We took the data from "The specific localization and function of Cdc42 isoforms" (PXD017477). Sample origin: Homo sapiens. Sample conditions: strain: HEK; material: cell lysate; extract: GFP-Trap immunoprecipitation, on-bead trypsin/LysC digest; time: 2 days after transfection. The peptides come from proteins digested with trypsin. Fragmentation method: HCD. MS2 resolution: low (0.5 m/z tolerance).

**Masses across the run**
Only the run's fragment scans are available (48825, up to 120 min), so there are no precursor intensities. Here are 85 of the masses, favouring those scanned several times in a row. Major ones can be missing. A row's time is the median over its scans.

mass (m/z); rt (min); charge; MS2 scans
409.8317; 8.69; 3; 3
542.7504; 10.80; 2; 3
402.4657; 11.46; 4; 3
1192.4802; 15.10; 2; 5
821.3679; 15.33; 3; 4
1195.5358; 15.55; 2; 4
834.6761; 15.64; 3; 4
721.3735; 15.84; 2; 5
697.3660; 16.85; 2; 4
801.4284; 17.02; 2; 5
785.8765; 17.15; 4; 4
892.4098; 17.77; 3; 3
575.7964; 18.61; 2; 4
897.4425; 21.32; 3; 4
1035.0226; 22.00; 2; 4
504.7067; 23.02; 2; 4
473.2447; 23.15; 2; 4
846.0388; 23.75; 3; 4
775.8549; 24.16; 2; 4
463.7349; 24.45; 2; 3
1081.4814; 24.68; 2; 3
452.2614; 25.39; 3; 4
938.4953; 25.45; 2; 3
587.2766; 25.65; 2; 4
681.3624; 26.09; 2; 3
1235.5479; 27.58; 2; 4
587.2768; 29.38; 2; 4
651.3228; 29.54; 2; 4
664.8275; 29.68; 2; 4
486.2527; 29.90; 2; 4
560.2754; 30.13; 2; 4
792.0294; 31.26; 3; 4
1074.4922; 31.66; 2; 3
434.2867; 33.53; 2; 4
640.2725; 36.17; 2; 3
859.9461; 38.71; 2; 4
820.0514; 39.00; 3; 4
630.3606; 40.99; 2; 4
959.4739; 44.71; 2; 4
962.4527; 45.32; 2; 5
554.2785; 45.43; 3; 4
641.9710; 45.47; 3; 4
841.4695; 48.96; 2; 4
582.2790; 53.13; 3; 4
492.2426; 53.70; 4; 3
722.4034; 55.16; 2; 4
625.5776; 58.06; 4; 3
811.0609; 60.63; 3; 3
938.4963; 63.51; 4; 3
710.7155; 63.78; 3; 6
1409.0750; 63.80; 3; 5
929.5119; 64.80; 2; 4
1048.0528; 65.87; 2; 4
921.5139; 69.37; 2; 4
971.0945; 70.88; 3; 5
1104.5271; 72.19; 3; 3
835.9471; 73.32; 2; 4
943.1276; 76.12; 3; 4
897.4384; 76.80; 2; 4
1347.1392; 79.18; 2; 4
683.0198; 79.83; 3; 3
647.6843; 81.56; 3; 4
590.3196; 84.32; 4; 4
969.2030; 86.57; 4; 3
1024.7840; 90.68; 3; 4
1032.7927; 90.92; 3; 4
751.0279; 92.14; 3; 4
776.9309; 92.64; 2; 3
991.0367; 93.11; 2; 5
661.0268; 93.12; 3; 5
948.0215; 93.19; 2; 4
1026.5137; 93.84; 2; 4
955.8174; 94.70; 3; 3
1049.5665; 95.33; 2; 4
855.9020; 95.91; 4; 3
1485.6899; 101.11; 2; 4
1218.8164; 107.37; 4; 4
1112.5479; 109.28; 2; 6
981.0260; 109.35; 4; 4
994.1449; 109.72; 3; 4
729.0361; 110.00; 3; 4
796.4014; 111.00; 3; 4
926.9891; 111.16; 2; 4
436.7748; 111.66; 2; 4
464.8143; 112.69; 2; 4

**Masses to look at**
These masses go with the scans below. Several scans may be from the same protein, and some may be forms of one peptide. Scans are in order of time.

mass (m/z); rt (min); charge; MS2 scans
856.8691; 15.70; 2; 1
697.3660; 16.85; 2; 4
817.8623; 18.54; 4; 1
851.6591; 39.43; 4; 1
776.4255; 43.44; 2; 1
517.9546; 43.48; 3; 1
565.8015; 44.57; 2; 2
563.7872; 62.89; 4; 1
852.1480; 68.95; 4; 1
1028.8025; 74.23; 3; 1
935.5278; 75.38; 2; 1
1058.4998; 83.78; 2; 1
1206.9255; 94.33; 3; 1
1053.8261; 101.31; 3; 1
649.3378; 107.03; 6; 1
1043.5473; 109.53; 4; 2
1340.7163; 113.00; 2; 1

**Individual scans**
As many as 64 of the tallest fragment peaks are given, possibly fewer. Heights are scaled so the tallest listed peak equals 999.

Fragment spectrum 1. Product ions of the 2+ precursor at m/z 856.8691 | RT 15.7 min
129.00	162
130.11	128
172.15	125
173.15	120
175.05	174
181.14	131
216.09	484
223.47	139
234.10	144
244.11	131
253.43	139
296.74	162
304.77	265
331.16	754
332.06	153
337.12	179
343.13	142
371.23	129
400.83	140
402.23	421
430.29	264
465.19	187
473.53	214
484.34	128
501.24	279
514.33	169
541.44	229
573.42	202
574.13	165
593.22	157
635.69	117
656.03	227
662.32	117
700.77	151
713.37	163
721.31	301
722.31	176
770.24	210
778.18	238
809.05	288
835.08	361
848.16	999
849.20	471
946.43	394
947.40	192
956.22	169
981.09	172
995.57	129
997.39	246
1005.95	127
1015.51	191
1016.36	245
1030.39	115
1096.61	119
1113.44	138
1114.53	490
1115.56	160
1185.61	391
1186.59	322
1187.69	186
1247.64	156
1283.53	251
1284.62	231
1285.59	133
Putative peptide: SQDVAVS[+79.9663]PQQQQCSK (confidence 90%)
Matched peaks: 129.00 -> y1-H2O; 216.09 -> b2; 234.10 -> y2; 331.16 -> b3; 337.12 -> y3; 402.23 -> a4; 430.29 -> b4; 465.19 -> y4; 501.24 -> b5; 593.22 -> y5; 721.31 -> y6; 722.31 -> y6 M+1; 848.16 -> precursor-H2O(2+); 946.43 -> y8; 947.40 -> y8 M+1; 1015.51 -> y9-H3PO4; 1113.44 -> y9; 1114.53 -> y10-H3PO4; 1115.56 -> y10-H3PO4 M+1; 1185.61 -> y11-H3PO4; 1186.59 -> y11-H3PO4 M+1; 1283.53 -> y11

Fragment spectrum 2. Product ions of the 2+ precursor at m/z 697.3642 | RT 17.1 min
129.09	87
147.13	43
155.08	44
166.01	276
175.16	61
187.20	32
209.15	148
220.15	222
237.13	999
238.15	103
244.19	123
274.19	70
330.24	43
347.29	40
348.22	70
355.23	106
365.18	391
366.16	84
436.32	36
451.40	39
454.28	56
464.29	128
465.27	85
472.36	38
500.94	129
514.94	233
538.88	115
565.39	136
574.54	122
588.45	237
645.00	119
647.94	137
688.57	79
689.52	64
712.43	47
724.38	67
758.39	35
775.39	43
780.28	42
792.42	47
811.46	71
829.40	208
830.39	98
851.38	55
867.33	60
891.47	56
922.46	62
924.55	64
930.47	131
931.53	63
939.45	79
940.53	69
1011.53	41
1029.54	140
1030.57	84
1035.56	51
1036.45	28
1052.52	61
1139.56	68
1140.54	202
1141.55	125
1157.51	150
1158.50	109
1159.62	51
Putative peptide: VHQVTPQTHFIS (confidence 99%)
Matched peaks: 209.15 -> a2; 220.15 -> b2-NH3; 237.13 -> b2; 347.29 -> b3-H2O; 365.18 -> b3; 366.16 -> y3; 436.32 -> a4; 464.29 -> b4; 514.94 -> b9(2+); 565.39 -> b5; 588.45 -> b10(2+); 645.00 -> b11(2+); 647.94 -> y11(2+); 811.46 -> y7-H2O; 829.40 -> y7; 830.39 -> y7 M+1; 891.47 -> b8; 930.47 -> y8; 931.53 -> y8 M+1; 1029.54 -> y9; 1030.57 -> y9 M+1; 1139.56 -> y10-H2O; 1140.54 -> y10-NH3; 1141.55 -> y10-NH3 M+1; 1157.51 -> y10; 1158.50 -> y10 M+1

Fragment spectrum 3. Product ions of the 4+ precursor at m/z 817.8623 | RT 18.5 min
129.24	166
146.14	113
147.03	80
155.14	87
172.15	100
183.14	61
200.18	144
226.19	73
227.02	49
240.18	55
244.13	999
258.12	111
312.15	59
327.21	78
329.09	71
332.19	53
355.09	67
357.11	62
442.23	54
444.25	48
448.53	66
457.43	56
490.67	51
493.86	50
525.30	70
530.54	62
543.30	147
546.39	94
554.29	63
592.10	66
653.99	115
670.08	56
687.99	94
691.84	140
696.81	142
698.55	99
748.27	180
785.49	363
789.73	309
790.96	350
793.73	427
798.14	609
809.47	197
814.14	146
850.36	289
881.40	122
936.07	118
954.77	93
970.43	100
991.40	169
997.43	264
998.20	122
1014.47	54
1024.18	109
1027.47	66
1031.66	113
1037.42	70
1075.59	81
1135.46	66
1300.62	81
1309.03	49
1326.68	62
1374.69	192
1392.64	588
Putative peptide: no peptide assigned

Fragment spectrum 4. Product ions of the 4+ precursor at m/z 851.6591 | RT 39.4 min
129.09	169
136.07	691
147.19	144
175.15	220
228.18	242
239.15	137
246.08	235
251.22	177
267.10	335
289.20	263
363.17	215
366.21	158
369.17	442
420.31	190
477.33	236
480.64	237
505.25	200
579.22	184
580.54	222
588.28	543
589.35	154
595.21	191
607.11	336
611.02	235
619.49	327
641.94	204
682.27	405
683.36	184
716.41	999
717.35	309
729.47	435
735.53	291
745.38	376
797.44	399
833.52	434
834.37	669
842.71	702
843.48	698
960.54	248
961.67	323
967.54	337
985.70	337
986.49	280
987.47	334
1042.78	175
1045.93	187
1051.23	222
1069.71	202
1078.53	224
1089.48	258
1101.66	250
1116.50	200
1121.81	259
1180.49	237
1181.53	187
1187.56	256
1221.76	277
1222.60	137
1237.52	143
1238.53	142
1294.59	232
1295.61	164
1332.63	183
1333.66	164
Putative peptide: HEVTICNYEASANPADHRVHQVTPQTHFIS at M+2 (confidence 65%); HEVTICNYEASAN[+0.9840]PADHRVHQVTPQTHFIS at M+1 (confidence 20%)
Matched peaks for the first candidate: 136.07 -> imm Y; 239.15 -> a2; 267.10 -> b2; 366.21 -> y3 or b3; 480.64 -> b8(2+); 579.22 -> y10(2+); 797.44 -> b7; 960.54 -> b8; 967.54 -> b26(3+); 985.70 -> y17(2+); 1042.78 -> y18(2+); 1078.53 -> y19(2+); 1089.48 -> b9; 1121.81 -> y20(2+); 1221.76 -> y22(2+); 1294.59 -> y11; 1295.61 -> y11 M+1

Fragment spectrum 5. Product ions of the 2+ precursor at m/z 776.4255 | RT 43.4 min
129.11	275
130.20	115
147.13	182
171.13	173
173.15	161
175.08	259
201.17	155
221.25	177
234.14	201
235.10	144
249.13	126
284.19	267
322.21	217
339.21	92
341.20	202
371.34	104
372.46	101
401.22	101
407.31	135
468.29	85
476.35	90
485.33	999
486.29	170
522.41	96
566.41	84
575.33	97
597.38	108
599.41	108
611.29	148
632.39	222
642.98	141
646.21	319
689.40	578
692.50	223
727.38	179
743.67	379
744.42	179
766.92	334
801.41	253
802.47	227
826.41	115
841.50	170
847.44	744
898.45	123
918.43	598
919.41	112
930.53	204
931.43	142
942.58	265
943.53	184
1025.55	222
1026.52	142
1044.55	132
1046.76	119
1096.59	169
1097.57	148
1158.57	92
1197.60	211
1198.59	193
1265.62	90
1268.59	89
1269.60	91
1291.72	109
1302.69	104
Putative peptide: VALATAAQVLENHSK (confidence 99%)
Matched peaks: 129.11 -> y1-H2O; 147.13 -> y1; 171.13 -> b2; 234.14 -> y2; 284.19 -> b3; 371.34 -> y3; 485.33 -> y4; 486.29 -> y4 M+1; 599.41 -> y11(2+); 727.38 -> y6; 826.41 -> y7; 1025.55 -> y9; 1026.52 -> y9 M+1; 1096.59 -> y10; 1097.57 -> y10 M+1; 1197.60 -> y11; 1198.59 -> y11 M+1; 1268.59 -> y12

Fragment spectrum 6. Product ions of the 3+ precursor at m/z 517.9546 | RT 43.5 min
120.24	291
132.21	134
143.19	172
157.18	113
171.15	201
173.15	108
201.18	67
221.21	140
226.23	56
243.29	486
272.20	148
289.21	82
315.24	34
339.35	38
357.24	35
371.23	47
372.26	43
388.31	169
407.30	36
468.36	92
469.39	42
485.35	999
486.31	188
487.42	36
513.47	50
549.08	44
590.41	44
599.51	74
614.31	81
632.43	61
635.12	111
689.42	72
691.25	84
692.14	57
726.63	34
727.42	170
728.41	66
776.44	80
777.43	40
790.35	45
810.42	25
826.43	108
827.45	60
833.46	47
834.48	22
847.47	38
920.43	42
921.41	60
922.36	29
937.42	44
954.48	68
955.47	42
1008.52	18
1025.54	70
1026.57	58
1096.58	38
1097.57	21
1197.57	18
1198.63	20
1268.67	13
The same neutral mass as scan 5, in a different charge state and at about the same time. Recurring here: scan 5's y4, y6, y7, y9, y10, y11, y11(2+) and y12.
Putative peptide: VALATAAQVLENHSK (confidence 99%)
Matched peaks: 143.19 -> a2; 171.15 -> b2; 243.29 -> y4(2+); 371.23 -> y3; 485.35 -> y4; 486.31 -> y4 M+1; 513.47 -> y9(2+); 549.08 -> y10(2+); 590.41 -> y11-H2O(2+); 599.51 -> y11(2+); 614.31 -> y5; 635.12 -> y12(2+); 691.25 -> y13(2+); 727.42 -> y6; 728.41 -> y6 M+1; 826.43 -> y7; 827.45 -> y7 M+1; 954.48 -> y8; 955.47 -> y8 M+1; 1025.54 -> y9; 1026.57 -> y9 M+1; 1096.58 -> y10; 1097.57 -> y10 M+1; 1197.57 -> y11; 1268.67 -> y12

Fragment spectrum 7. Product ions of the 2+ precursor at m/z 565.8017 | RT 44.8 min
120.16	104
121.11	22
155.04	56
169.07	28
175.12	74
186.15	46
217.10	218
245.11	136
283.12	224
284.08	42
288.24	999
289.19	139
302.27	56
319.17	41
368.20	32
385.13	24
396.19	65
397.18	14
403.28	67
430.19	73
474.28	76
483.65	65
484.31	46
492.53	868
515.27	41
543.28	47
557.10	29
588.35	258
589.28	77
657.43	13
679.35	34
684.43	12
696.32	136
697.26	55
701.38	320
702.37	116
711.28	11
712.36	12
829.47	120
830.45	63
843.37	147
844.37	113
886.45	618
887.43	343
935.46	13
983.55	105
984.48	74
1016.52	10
Putative peptide: FPGQLNADLR (confidence 99%)
Matched peaks: 175.12 -> y1; 217.10 -> a2; 245.11 -> b2; 288.24 -> y2; 302.27 -> b3; 385.13 -> y3-H2O; 403.28 -> y3; 430.19 -> b4; 474.28 -> y4; 492.53 -> y9(2+); 515.27 -> a5; 543.28 -> b5; 588.35 -> y5; 589.28 -> y5 M+1; 657.43 -> b6; 701.38 -> y6; 702.37 -> y6 M+1; 829.47 -> y7; 830.45 -> y7 M+1; 843.37 -> b8; 886.45 -> y8; 887.43 -> y8 M+1; 983.55 -> y9; 984.48 -> y9 M+1

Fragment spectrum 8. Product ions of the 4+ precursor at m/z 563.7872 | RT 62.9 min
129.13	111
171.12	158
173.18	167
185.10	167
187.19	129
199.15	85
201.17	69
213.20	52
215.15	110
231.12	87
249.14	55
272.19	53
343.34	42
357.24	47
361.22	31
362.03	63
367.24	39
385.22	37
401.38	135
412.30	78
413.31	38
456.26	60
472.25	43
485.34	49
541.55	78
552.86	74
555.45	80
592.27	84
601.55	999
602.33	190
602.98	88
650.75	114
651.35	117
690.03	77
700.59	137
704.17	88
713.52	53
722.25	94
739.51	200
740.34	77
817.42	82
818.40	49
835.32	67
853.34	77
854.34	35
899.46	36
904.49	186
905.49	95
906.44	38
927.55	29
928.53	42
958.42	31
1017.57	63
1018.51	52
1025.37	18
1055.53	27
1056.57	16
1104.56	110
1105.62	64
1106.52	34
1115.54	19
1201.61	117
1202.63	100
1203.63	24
Putative peptide: EFCTDSGLVVPSISYELHKK (confidence 90%)
Matched peaks: 129.13 -> y1-H2O; 249.14 -> a2; 362.03 -> b3-H2O; 401.38 -> y10(3+); 412.30 -> y3; 592.27 -> y10-H2O(2+); 601.55 -> y10(2+); 651.35 -> y11(2+); 700.59 -> y12(2+); 722.25 -> b7-H2O; 817.42 -> y6; 818.40 -> y6 M+1; 835.32 -> b8-H2O; 853.34 -> b8; 854.34 -> b8 M+1; 904.49 -> y7; 905.49 -> y7 M+1; 1017.57 -> y8; 1018.51 -> y8 M+1; 1104.56 -> y9; 1105.62 -> y9 M+1; 1201.61 -> y10; 1202.63 -> y10 M+1

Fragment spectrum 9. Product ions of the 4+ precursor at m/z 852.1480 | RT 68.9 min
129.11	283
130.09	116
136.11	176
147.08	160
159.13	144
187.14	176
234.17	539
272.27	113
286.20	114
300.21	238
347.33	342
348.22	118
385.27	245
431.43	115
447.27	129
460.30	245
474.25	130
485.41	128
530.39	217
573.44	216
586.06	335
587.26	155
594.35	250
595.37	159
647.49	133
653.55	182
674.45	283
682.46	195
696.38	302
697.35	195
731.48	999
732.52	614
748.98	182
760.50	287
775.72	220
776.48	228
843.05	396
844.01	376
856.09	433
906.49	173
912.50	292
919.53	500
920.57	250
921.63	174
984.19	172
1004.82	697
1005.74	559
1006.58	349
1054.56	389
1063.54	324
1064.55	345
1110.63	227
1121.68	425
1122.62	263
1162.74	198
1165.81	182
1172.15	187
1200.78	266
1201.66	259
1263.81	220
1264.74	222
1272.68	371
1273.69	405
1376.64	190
Putative peptide: KEAES[+79.9663]CDCLQGFQLTHSLGGGTGSGMGTLLISK (confidence 60%); KEAES[+79.9663]CDCLQGFQLTHSLGGGTGSGMGTLLLSK (confidence 15%)
Matched peaks for the first candidate: 129.11 -> y1-H2O; 147.08 -> y1; 234.17 -> y2; 347.33 -> y3; 460.30 -> y4; 530.39 -> b9(2+); 573.44 -> y5; 594.35 -> b10(2+); 647.49 -> b12-H3PO4(2+); 653.55 -> b17(3+); 674.45 -> y6; 696.38 -> b12(2+) or b20-H3PO4(3+); 731.48 -> y7; 732.52 -> y7 M+1; 760.50 -> b13(2+); 919.53 -> y9; 920.57 -> y9 M+1; 1006.58 -> y10; 1054.56 -> b32-H3PO4(3+); 1063.54 -> y11; 1064.55 -> b19(2+); 1121.68 -> b21(2+); 1172.15 -> b22(2+); 1200.78 -> b23(2+); 1272.68 -> b25(2+)

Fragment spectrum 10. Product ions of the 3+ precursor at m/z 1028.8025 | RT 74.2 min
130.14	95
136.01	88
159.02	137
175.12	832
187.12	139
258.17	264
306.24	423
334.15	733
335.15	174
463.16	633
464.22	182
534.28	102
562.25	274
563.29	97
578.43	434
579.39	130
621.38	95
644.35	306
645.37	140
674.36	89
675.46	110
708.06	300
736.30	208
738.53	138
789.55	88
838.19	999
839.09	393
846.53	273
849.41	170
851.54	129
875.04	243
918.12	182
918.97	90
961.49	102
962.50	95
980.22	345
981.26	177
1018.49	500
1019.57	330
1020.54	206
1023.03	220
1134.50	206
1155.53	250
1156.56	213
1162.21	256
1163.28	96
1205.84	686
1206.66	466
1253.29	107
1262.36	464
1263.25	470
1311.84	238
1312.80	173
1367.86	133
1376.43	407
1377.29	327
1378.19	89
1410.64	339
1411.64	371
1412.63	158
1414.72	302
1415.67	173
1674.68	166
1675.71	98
Putative peptide: FWEVISD[-18.0106]EHGIDPTGTYHGDSDLQLDR (confidence 45%); FWEVISDE[-18.0106]HGIDPTGTYHGDSDLQLDR (confidence 25%); FWEVIS[-18.0106]DEHGIDPTGTYHGDSDLQLDR (confidence 10%); FWEVISDEHGID[-18.0106]PTGTYHGDSDLQLDR (confidence 5%)
Matched peaks for the first candidate: 136.01 -> imm Y; 159.02 -> imm W; 175.12 -> y1; 306.24 -> a2; 334.15 -> b2; 463.16 -> b3; 464.22 -> b3 M+1; 534.28 -> a4; 562.25 -> b4; 578.43 -> y10(2+); 644.35 -> y5; 645.37 -> y5 M+1; 675.46 -> b5; 789.55 -> y14(2+); 838.19 -> y15(2+); 846.53 -> y7; 875.04 -> b16-H2O(2+) or y24(3+); 918.12 -> y25(3+); 961.49 -> y8; 980.22 -> y18(2+) or y26(3+); 1018.49 -> y9; 1019.57 -> y9 M+1; 1023.03 -> precursor-H2O(3+); 1155.53 -> y10; 1156.56 -> y10 M+1; 1162.21 -> y21(2+); 1205.84 -> y22(2+); 1253.29 -> y23-H2O(2+); 1262.36 -> y23(2+); 1311.84 -> y24(2+); 1376.43 -> y25(2+); 1410.64 -> b12; 1411.64 -> b12 M+1; 1674.68 -> y15; 1675.71 -> y15 M+1

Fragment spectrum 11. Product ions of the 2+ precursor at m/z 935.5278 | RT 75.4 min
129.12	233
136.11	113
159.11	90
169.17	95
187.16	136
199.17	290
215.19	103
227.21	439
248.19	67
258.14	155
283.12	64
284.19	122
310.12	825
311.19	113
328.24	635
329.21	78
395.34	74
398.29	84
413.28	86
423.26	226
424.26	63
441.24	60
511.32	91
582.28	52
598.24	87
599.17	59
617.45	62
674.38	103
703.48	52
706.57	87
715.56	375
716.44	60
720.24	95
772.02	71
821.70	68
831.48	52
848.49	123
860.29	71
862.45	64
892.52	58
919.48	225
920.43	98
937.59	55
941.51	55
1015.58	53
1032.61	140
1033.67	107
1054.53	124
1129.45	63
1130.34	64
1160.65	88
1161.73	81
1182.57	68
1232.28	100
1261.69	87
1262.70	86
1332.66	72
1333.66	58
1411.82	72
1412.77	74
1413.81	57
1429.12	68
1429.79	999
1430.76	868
Putative peptide: IITIPATQLAQCQLQTK (confidence 90%)
Matched peaks: 129.12 -> y1-H2O; 199.17 -> a2; 227.21 -> b2; 248.19 -> y2; 310.12 -> b3-H2O; 328.24 -> b3; 413.28 -> a4; 423.26 -> b4-H2O; 441.24 -> b4; 617.45 -> y5; 703.48 -> y6-NH3; 706.57 -> y13-H2O(2+); 715.56 -> y13(2+); 772.02 -> y14(2+); 831.48 -> y7-NH3; 848.49 -> y7; 919.48 -> y8; 920.43 -> y8 M+1; 1015.58 -> y9-NH3; 1032.61 -> y9; 1033.67 -> y9 M+1; 1160.65 -> y10; 1161.73 -> y10 M+1; 1261.69 -> y11; 1262.70 -> y11 M+1; 1332.66 -> y12; 1333.66 -> y12 M+1; 1411.82 -> y13-H2O; 1412.77 -> y13-NH3; 1413.81 -> y13-NH3 M+1; 1429.79 -> y13; 1430.76 -> y13 M+1

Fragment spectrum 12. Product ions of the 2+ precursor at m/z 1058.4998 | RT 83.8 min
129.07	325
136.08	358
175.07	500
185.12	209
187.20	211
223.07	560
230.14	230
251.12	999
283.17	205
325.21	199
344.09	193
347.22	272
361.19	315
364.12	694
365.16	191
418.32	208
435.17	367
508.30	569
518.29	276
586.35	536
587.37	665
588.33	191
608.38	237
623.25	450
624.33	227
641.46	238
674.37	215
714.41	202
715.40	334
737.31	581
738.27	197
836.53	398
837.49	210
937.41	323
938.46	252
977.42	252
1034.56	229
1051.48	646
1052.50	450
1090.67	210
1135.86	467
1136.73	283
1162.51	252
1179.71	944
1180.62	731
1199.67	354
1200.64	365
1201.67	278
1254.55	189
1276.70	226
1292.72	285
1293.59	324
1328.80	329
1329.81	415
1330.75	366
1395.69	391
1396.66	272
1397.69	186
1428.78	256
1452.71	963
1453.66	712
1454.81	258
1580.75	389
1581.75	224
Putative peptide: SYIATQGCLQNTVNDFWR (confidence 90%)
Matched peaks: 136.08 -> imm Y; 175.07 -> y1; 223.07 -> a2; 251.12 -> b2; 344.09 -> y2-NH3; 347.22 -> b3-NH3; 361.19 -> y2; 364.12 -> b3; 365.16 -> b3 M+1; 435.17 -> b4; 508.30 -> y3; 518.29 -> b5-H2O; 623.25 -> y4; 624.33 -> y4 M+1; 737.31 -> y5; 738.27 -> y5 M+1; 836.53 -> y6; 837.49 -> y6 M+1; 937.41 -> b9 or y7; 1034.56 -> y8-NH3; 1051.48 -> y8; 1052.50 -> y8 M+1; 1162.51 -> b11-NH3 or y9-NH3; 1179.71 -> y9; 1180.62 -> y9 M+1; 1292.72 -> y10; 1395.69 -> y11; 1396.66 -> y11 M+1; 1452.71 -> y12; 1453.66 -> y12 M+1; 1580.75 -> y13; 1581.75 -> y13 M+1

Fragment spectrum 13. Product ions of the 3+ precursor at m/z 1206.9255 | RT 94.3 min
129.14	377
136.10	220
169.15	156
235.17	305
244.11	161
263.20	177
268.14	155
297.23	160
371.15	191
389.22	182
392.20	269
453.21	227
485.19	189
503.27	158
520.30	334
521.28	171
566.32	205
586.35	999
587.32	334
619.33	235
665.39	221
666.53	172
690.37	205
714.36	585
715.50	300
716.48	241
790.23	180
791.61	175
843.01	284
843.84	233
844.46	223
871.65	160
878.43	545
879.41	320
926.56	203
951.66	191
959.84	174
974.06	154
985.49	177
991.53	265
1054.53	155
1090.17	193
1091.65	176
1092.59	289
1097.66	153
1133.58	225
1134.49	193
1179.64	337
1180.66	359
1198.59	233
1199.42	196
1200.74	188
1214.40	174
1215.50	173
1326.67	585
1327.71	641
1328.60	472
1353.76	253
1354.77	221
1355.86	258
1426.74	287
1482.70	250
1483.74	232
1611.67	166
Putative peptide: YVAGETNAKENENSSPVAGAFGVFSTISTAVQSTGK (confidence 90%)
Matched peaks: 129.14 -> y1-H2O; 136.10 -> imm Y; 235.17 -> a2; 263.20 -> b2; 392.20 -> y4; 503.27 -> y5-NH3; 520.30 -> y5; 619.33 -> y6; 690.37 -> y7; 878.43 -> y9; 959.84 -> b19(2+); 991.53 -> y10; 1092.59 -> y11; 1097.66 -> b22(2+); 1179.64 -> y12; 1326.67 -> y13; 1482.70 -> y15; 1483.74 -> y15 M+1

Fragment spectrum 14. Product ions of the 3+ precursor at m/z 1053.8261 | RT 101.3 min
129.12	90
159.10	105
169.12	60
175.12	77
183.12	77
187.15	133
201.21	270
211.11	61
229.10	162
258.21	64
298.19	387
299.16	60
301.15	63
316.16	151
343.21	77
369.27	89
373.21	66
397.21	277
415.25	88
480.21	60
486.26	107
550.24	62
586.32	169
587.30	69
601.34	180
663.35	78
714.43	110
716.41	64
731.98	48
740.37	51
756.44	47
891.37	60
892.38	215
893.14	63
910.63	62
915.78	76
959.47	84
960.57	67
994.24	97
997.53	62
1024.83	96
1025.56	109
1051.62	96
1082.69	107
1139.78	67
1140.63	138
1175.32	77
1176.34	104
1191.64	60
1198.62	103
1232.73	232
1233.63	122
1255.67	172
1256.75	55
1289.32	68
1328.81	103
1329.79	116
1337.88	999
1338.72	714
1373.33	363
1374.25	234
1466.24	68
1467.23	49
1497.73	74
Putative peptide: DISVAPLNADDQTLLEQMMDQDDGVRNR (confidence 99%)
Matched peaks: 175.12 -> y1; 201.21 -> a2; 211.11 -> b2-H2O; 229.10 -> b2; 298.19 -> b3-H2O; 301.15 -> y5(2+); 316.16 -> b3; 397.21 -> b4-H2O; 415.25 -> b4; 480.21 -> y8(2+); 486.26 -> b5; 601.34 -> y5; 716.41 -> y6; 892.38 -> y23(3+); 910.63 -> y15(2+); 959.47 -> y8; 1024.83 -> y17(2+); 1082.69 -> y18(2+); 1232.73 -> y21(2+); 1289.32 -> y22(2+); 1328.81 -> y23-H2O(2+); 1337.88 -> y23(2+); 1373.33 -> y24(2+); 1466.24 -> y26(2+)

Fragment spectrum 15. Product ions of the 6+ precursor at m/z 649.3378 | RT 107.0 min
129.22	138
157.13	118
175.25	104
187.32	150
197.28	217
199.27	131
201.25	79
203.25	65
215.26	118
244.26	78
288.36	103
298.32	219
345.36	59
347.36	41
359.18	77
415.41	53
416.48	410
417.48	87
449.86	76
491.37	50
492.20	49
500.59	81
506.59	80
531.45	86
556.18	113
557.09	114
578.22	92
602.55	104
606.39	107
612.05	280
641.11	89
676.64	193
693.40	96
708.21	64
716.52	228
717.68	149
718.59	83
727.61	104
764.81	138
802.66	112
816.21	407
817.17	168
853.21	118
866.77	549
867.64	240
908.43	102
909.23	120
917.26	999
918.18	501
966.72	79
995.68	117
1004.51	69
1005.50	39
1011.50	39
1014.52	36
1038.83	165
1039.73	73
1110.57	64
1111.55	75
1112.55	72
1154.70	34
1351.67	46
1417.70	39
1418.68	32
Putative peptide: LTTPTYGDLNHLVSATMSGVTTCLRFPGQLNADLRK (confidence 90%)
Matched peaks: 129.22 -> y1-H2O; 187.32 -> a2; 197.28 -> b2-H2O; 215.26 -> b2; 288.36 -> a3; 298.32 -> b3-H2O; 415.41 -> y7(2+); 416.48 -> y3; 417.48 -> y3 M+1; 531.45 -> y4; 602.55 -> y5; 708.21 -> y12(2+); 716.52 -> y6; 816.21 -> y14(2+); 866.77 -> y15(2+); 917.26 -> y16(2+); 966.72 -> y17(2+); 1014.52 -> y9; 1038.83 -> y19(2+); 1111.55 -> y10; 1154.70 -> y21(2+)

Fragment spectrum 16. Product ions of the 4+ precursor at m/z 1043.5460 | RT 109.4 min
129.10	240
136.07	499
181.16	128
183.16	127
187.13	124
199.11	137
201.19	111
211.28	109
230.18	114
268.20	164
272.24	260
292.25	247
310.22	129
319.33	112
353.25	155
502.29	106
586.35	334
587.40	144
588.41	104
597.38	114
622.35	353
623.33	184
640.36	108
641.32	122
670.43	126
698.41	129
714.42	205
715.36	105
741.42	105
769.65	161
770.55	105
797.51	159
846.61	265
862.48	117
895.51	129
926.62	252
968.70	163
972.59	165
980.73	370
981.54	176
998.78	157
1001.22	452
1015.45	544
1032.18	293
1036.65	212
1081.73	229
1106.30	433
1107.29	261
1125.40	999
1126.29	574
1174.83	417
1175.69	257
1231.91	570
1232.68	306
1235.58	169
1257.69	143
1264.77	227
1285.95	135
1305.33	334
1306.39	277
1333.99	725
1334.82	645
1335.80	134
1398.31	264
Putative peptide: LPGISETAMIFAGVDVTKEPIPVLPTVHYNMGGIPTNYK at M+1 (confidence 80%)
Matched peaks: 136.07 -> imm Y; 211.28 -> b2; 268.20 -> b3; 292.25 -> y2-H2O; 310.22 -> y2; 597.38 -> b6; 622.35 -> y5; 623.33 -> y5 M+1; 698.41 -> b7; 769.65 -> b8; 846.61 -> y15(2+); 980.73 -> y9 or b19(2+); 1001.22 -> y18(2+); 1106.30 -> y20(2+); 1125.40 -> b22-H2O(2+); 1174.83 -> b23-H2O(2+); 1231.91 -> b12; 1257.69 -> y11

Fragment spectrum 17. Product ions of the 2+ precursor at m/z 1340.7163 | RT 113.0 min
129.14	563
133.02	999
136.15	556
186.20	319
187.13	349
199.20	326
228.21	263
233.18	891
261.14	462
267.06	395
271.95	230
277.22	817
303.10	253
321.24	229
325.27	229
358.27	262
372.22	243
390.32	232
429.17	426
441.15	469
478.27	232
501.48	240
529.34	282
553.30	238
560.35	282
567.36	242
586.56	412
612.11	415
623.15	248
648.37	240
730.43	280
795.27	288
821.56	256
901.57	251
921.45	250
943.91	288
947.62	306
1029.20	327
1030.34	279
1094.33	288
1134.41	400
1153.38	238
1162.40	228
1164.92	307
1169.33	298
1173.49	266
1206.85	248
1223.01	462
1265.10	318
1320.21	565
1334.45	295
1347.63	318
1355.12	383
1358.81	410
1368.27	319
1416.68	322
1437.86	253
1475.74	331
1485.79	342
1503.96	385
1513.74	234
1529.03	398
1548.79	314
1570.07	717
Putative peptide: no reliable match

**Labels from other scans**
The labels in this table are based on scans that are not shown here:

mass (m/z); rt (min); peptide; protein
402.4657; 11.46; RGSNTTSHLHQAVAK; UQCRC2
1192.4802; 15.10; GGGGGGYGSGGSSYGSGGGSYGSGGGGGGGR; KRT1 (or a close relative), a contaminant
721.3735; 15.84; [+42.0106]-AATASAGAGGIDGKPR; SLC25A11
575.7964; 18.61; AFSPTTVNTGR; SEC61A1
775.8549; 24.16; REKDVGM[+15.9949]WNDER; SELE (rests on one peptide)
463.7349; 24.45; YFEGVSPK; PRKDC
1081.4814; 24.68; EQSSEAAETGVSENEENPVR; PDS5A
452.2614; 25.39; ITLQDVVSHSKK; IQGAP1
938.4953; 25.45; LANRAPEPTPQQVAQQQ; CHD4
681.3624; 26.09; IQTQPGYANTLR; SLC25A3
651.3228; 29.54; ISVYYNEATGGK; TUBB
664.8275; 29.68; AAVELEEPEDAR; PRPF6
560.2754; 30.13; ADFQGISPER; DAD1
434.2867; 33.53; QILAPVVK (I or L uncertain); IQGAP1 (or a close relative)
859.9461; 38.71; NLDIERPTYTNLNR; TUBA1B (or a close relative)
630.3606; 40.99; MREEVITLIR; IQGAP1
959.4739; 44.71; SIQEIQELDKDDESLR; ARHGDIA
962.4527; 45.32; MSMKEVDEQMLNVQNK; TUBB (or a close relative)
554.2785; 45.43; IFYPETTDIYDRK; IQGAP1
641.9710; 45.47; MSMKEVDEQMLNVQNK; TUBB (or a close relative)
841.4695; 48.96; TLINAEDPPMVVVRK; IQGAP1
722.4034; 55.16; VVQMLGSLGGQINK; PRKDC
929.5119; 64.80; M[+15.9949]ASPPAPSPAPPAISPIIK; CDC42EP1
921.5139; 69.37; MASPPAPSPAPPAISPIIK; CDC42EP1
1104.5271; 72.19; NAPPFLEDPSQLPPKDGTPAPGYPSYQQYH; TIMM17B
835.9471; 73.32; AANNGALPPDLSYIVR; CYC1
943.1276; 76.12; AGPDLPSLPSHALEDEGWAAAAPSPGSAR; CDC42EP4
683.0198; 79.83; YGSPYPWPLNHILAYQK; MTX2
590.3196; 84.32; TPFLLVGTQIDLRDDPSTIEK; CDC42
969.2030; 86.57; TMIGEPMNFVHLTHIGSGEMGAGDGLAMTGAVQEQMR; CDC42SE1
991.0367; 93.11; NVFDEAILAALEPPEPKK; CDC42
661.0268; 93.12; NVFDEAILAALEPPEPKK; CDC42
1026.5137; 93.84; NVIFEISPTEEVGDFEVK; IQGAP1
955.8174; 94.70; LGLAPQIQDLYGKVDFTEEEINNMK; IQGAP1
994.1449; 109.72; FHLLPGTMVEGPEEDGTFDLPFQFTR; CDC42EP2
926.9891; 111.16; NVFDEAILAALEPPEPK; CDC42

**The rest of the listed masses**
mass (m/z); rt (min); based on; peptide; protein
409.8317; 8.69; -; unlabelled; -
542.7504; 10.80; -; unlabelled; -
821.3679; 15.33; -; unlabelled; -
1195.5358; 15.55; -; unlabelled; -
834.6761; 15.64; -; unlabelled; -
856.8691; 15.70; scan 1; SQDVAVS[+79.9663]PQQQQCSK; EDC3
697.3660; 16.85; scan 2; VHQVTPQTHFIS; PITHD1
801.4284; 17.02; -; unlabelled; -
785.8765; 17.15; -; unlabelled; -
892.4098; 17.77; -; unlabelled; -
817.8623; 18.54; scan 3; unlabelled; -
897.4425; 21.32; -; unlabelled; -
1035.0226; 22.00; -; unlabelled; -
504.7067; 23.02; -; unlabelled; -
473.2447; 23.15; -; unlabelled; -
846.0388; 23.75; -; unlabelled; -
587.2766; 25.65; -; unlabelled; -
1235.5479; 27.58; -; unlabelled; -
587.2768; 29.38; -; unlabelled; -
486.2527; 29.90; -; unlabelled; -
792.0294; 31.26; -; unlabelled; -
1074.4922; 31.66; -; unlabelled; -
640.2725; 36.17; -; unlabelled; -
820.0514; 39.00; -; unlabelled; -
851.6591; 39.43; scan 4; HEVTICNYEASANPADHRVHQVTPQTHFIS at M+2 (uncertain); PITHD1
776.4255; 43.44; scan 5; VALATAAQVLENHSK; TBC1D22B
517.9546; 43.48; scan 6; VALATAAQVLENHSK; TBC1D22B
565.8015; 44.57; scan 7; FPGQLNADLR; TUBB (or a close relative)
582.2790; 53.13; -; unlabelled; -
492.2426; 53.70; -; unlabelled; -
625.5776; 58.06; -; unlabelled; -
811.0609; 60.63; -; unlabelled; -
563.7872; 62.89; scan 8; EFCTDSGLVVPSISYELHKK; EDC3
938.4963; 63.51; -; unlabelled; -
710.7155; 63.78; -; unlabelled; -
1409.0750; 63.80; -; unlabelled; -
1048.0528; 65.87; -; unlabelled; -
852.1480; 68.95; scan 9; KEAES[+79.9663]CDCLQGFQLTHSLGGGTGSGMGTLLISK (uncertain); TUBB (or a close relative), if the peptide is right
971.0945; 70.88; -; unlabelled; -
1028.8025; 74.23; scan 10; FWEVISD[-18.0106]EHGIDPTGTYHGDSDLQLDR (site uncertain); TUBB
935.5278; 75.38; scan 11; IITIPATQLAQCQLQTK; ELF2 (or a close relative)
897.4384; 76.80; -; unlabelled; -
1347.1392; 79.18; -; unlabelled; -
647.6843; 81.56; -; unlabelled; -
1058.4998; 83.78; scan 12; SYIATQGCLQNTVNDFWR; PTPN11
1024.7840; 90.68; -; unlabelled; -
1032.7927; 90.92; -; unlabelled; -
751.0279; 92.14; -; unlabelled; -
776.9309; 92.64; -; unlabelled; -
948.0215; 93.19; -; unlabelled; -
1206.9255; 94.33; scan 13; YVAGETNAKENENSSPVAGAFGVFSTISTAVQSTGK; FAM114A2
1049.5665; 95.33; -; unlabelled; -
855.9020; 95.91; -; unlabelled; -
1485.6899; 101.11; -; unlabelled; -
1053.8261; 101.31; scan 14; DISVAPLNADDQTLLEQMMDQDDGVRNR; XPR1
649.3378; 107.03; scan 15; LTTPTYGDLNHLVSATMSGVTTCLRFPGQLNADLRK; TUBB (or a close relative)
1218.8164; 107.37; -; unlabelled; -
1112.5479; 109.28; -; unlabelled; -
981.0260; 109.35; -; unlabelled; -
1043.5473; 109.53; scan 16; LPGISETAMIFAGVDVTKEPIPVLPTVHYNMGGIPTNYK at M+1 (uncertain); SDHA, if the peptide is right
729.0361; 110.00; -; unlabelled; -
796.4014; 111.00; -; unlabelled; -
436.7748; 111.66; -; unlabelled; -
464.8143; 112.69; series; probably a PEG-type polymer or detergent, in a series 44.026 Da apart in neutral mass; -
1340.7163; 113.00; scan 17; unlabelled; -

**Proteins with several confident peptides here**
- Scans 1 and 8: 2 peptides of Enhancer of mRNA-decapping protein 3 (EDC3, Q96F86). These scans cover residues 125-139 and 270-289 of its 508 residues.
- Scans 2 and 4: 2 peptides of PITH domain-containing protein 1 (PITHD1, Q9GZP4). These scans cover residues 182-211 of its 211 residues.
- Scans 7, 10 and 15: 3 peptides of Tubulin beta chain (TUBB, P07437). These scans cover residues 20-46 and 217-252 of its 444 residues. 2 of the peptides could also come from a close relative. Scan 9 may belong here too.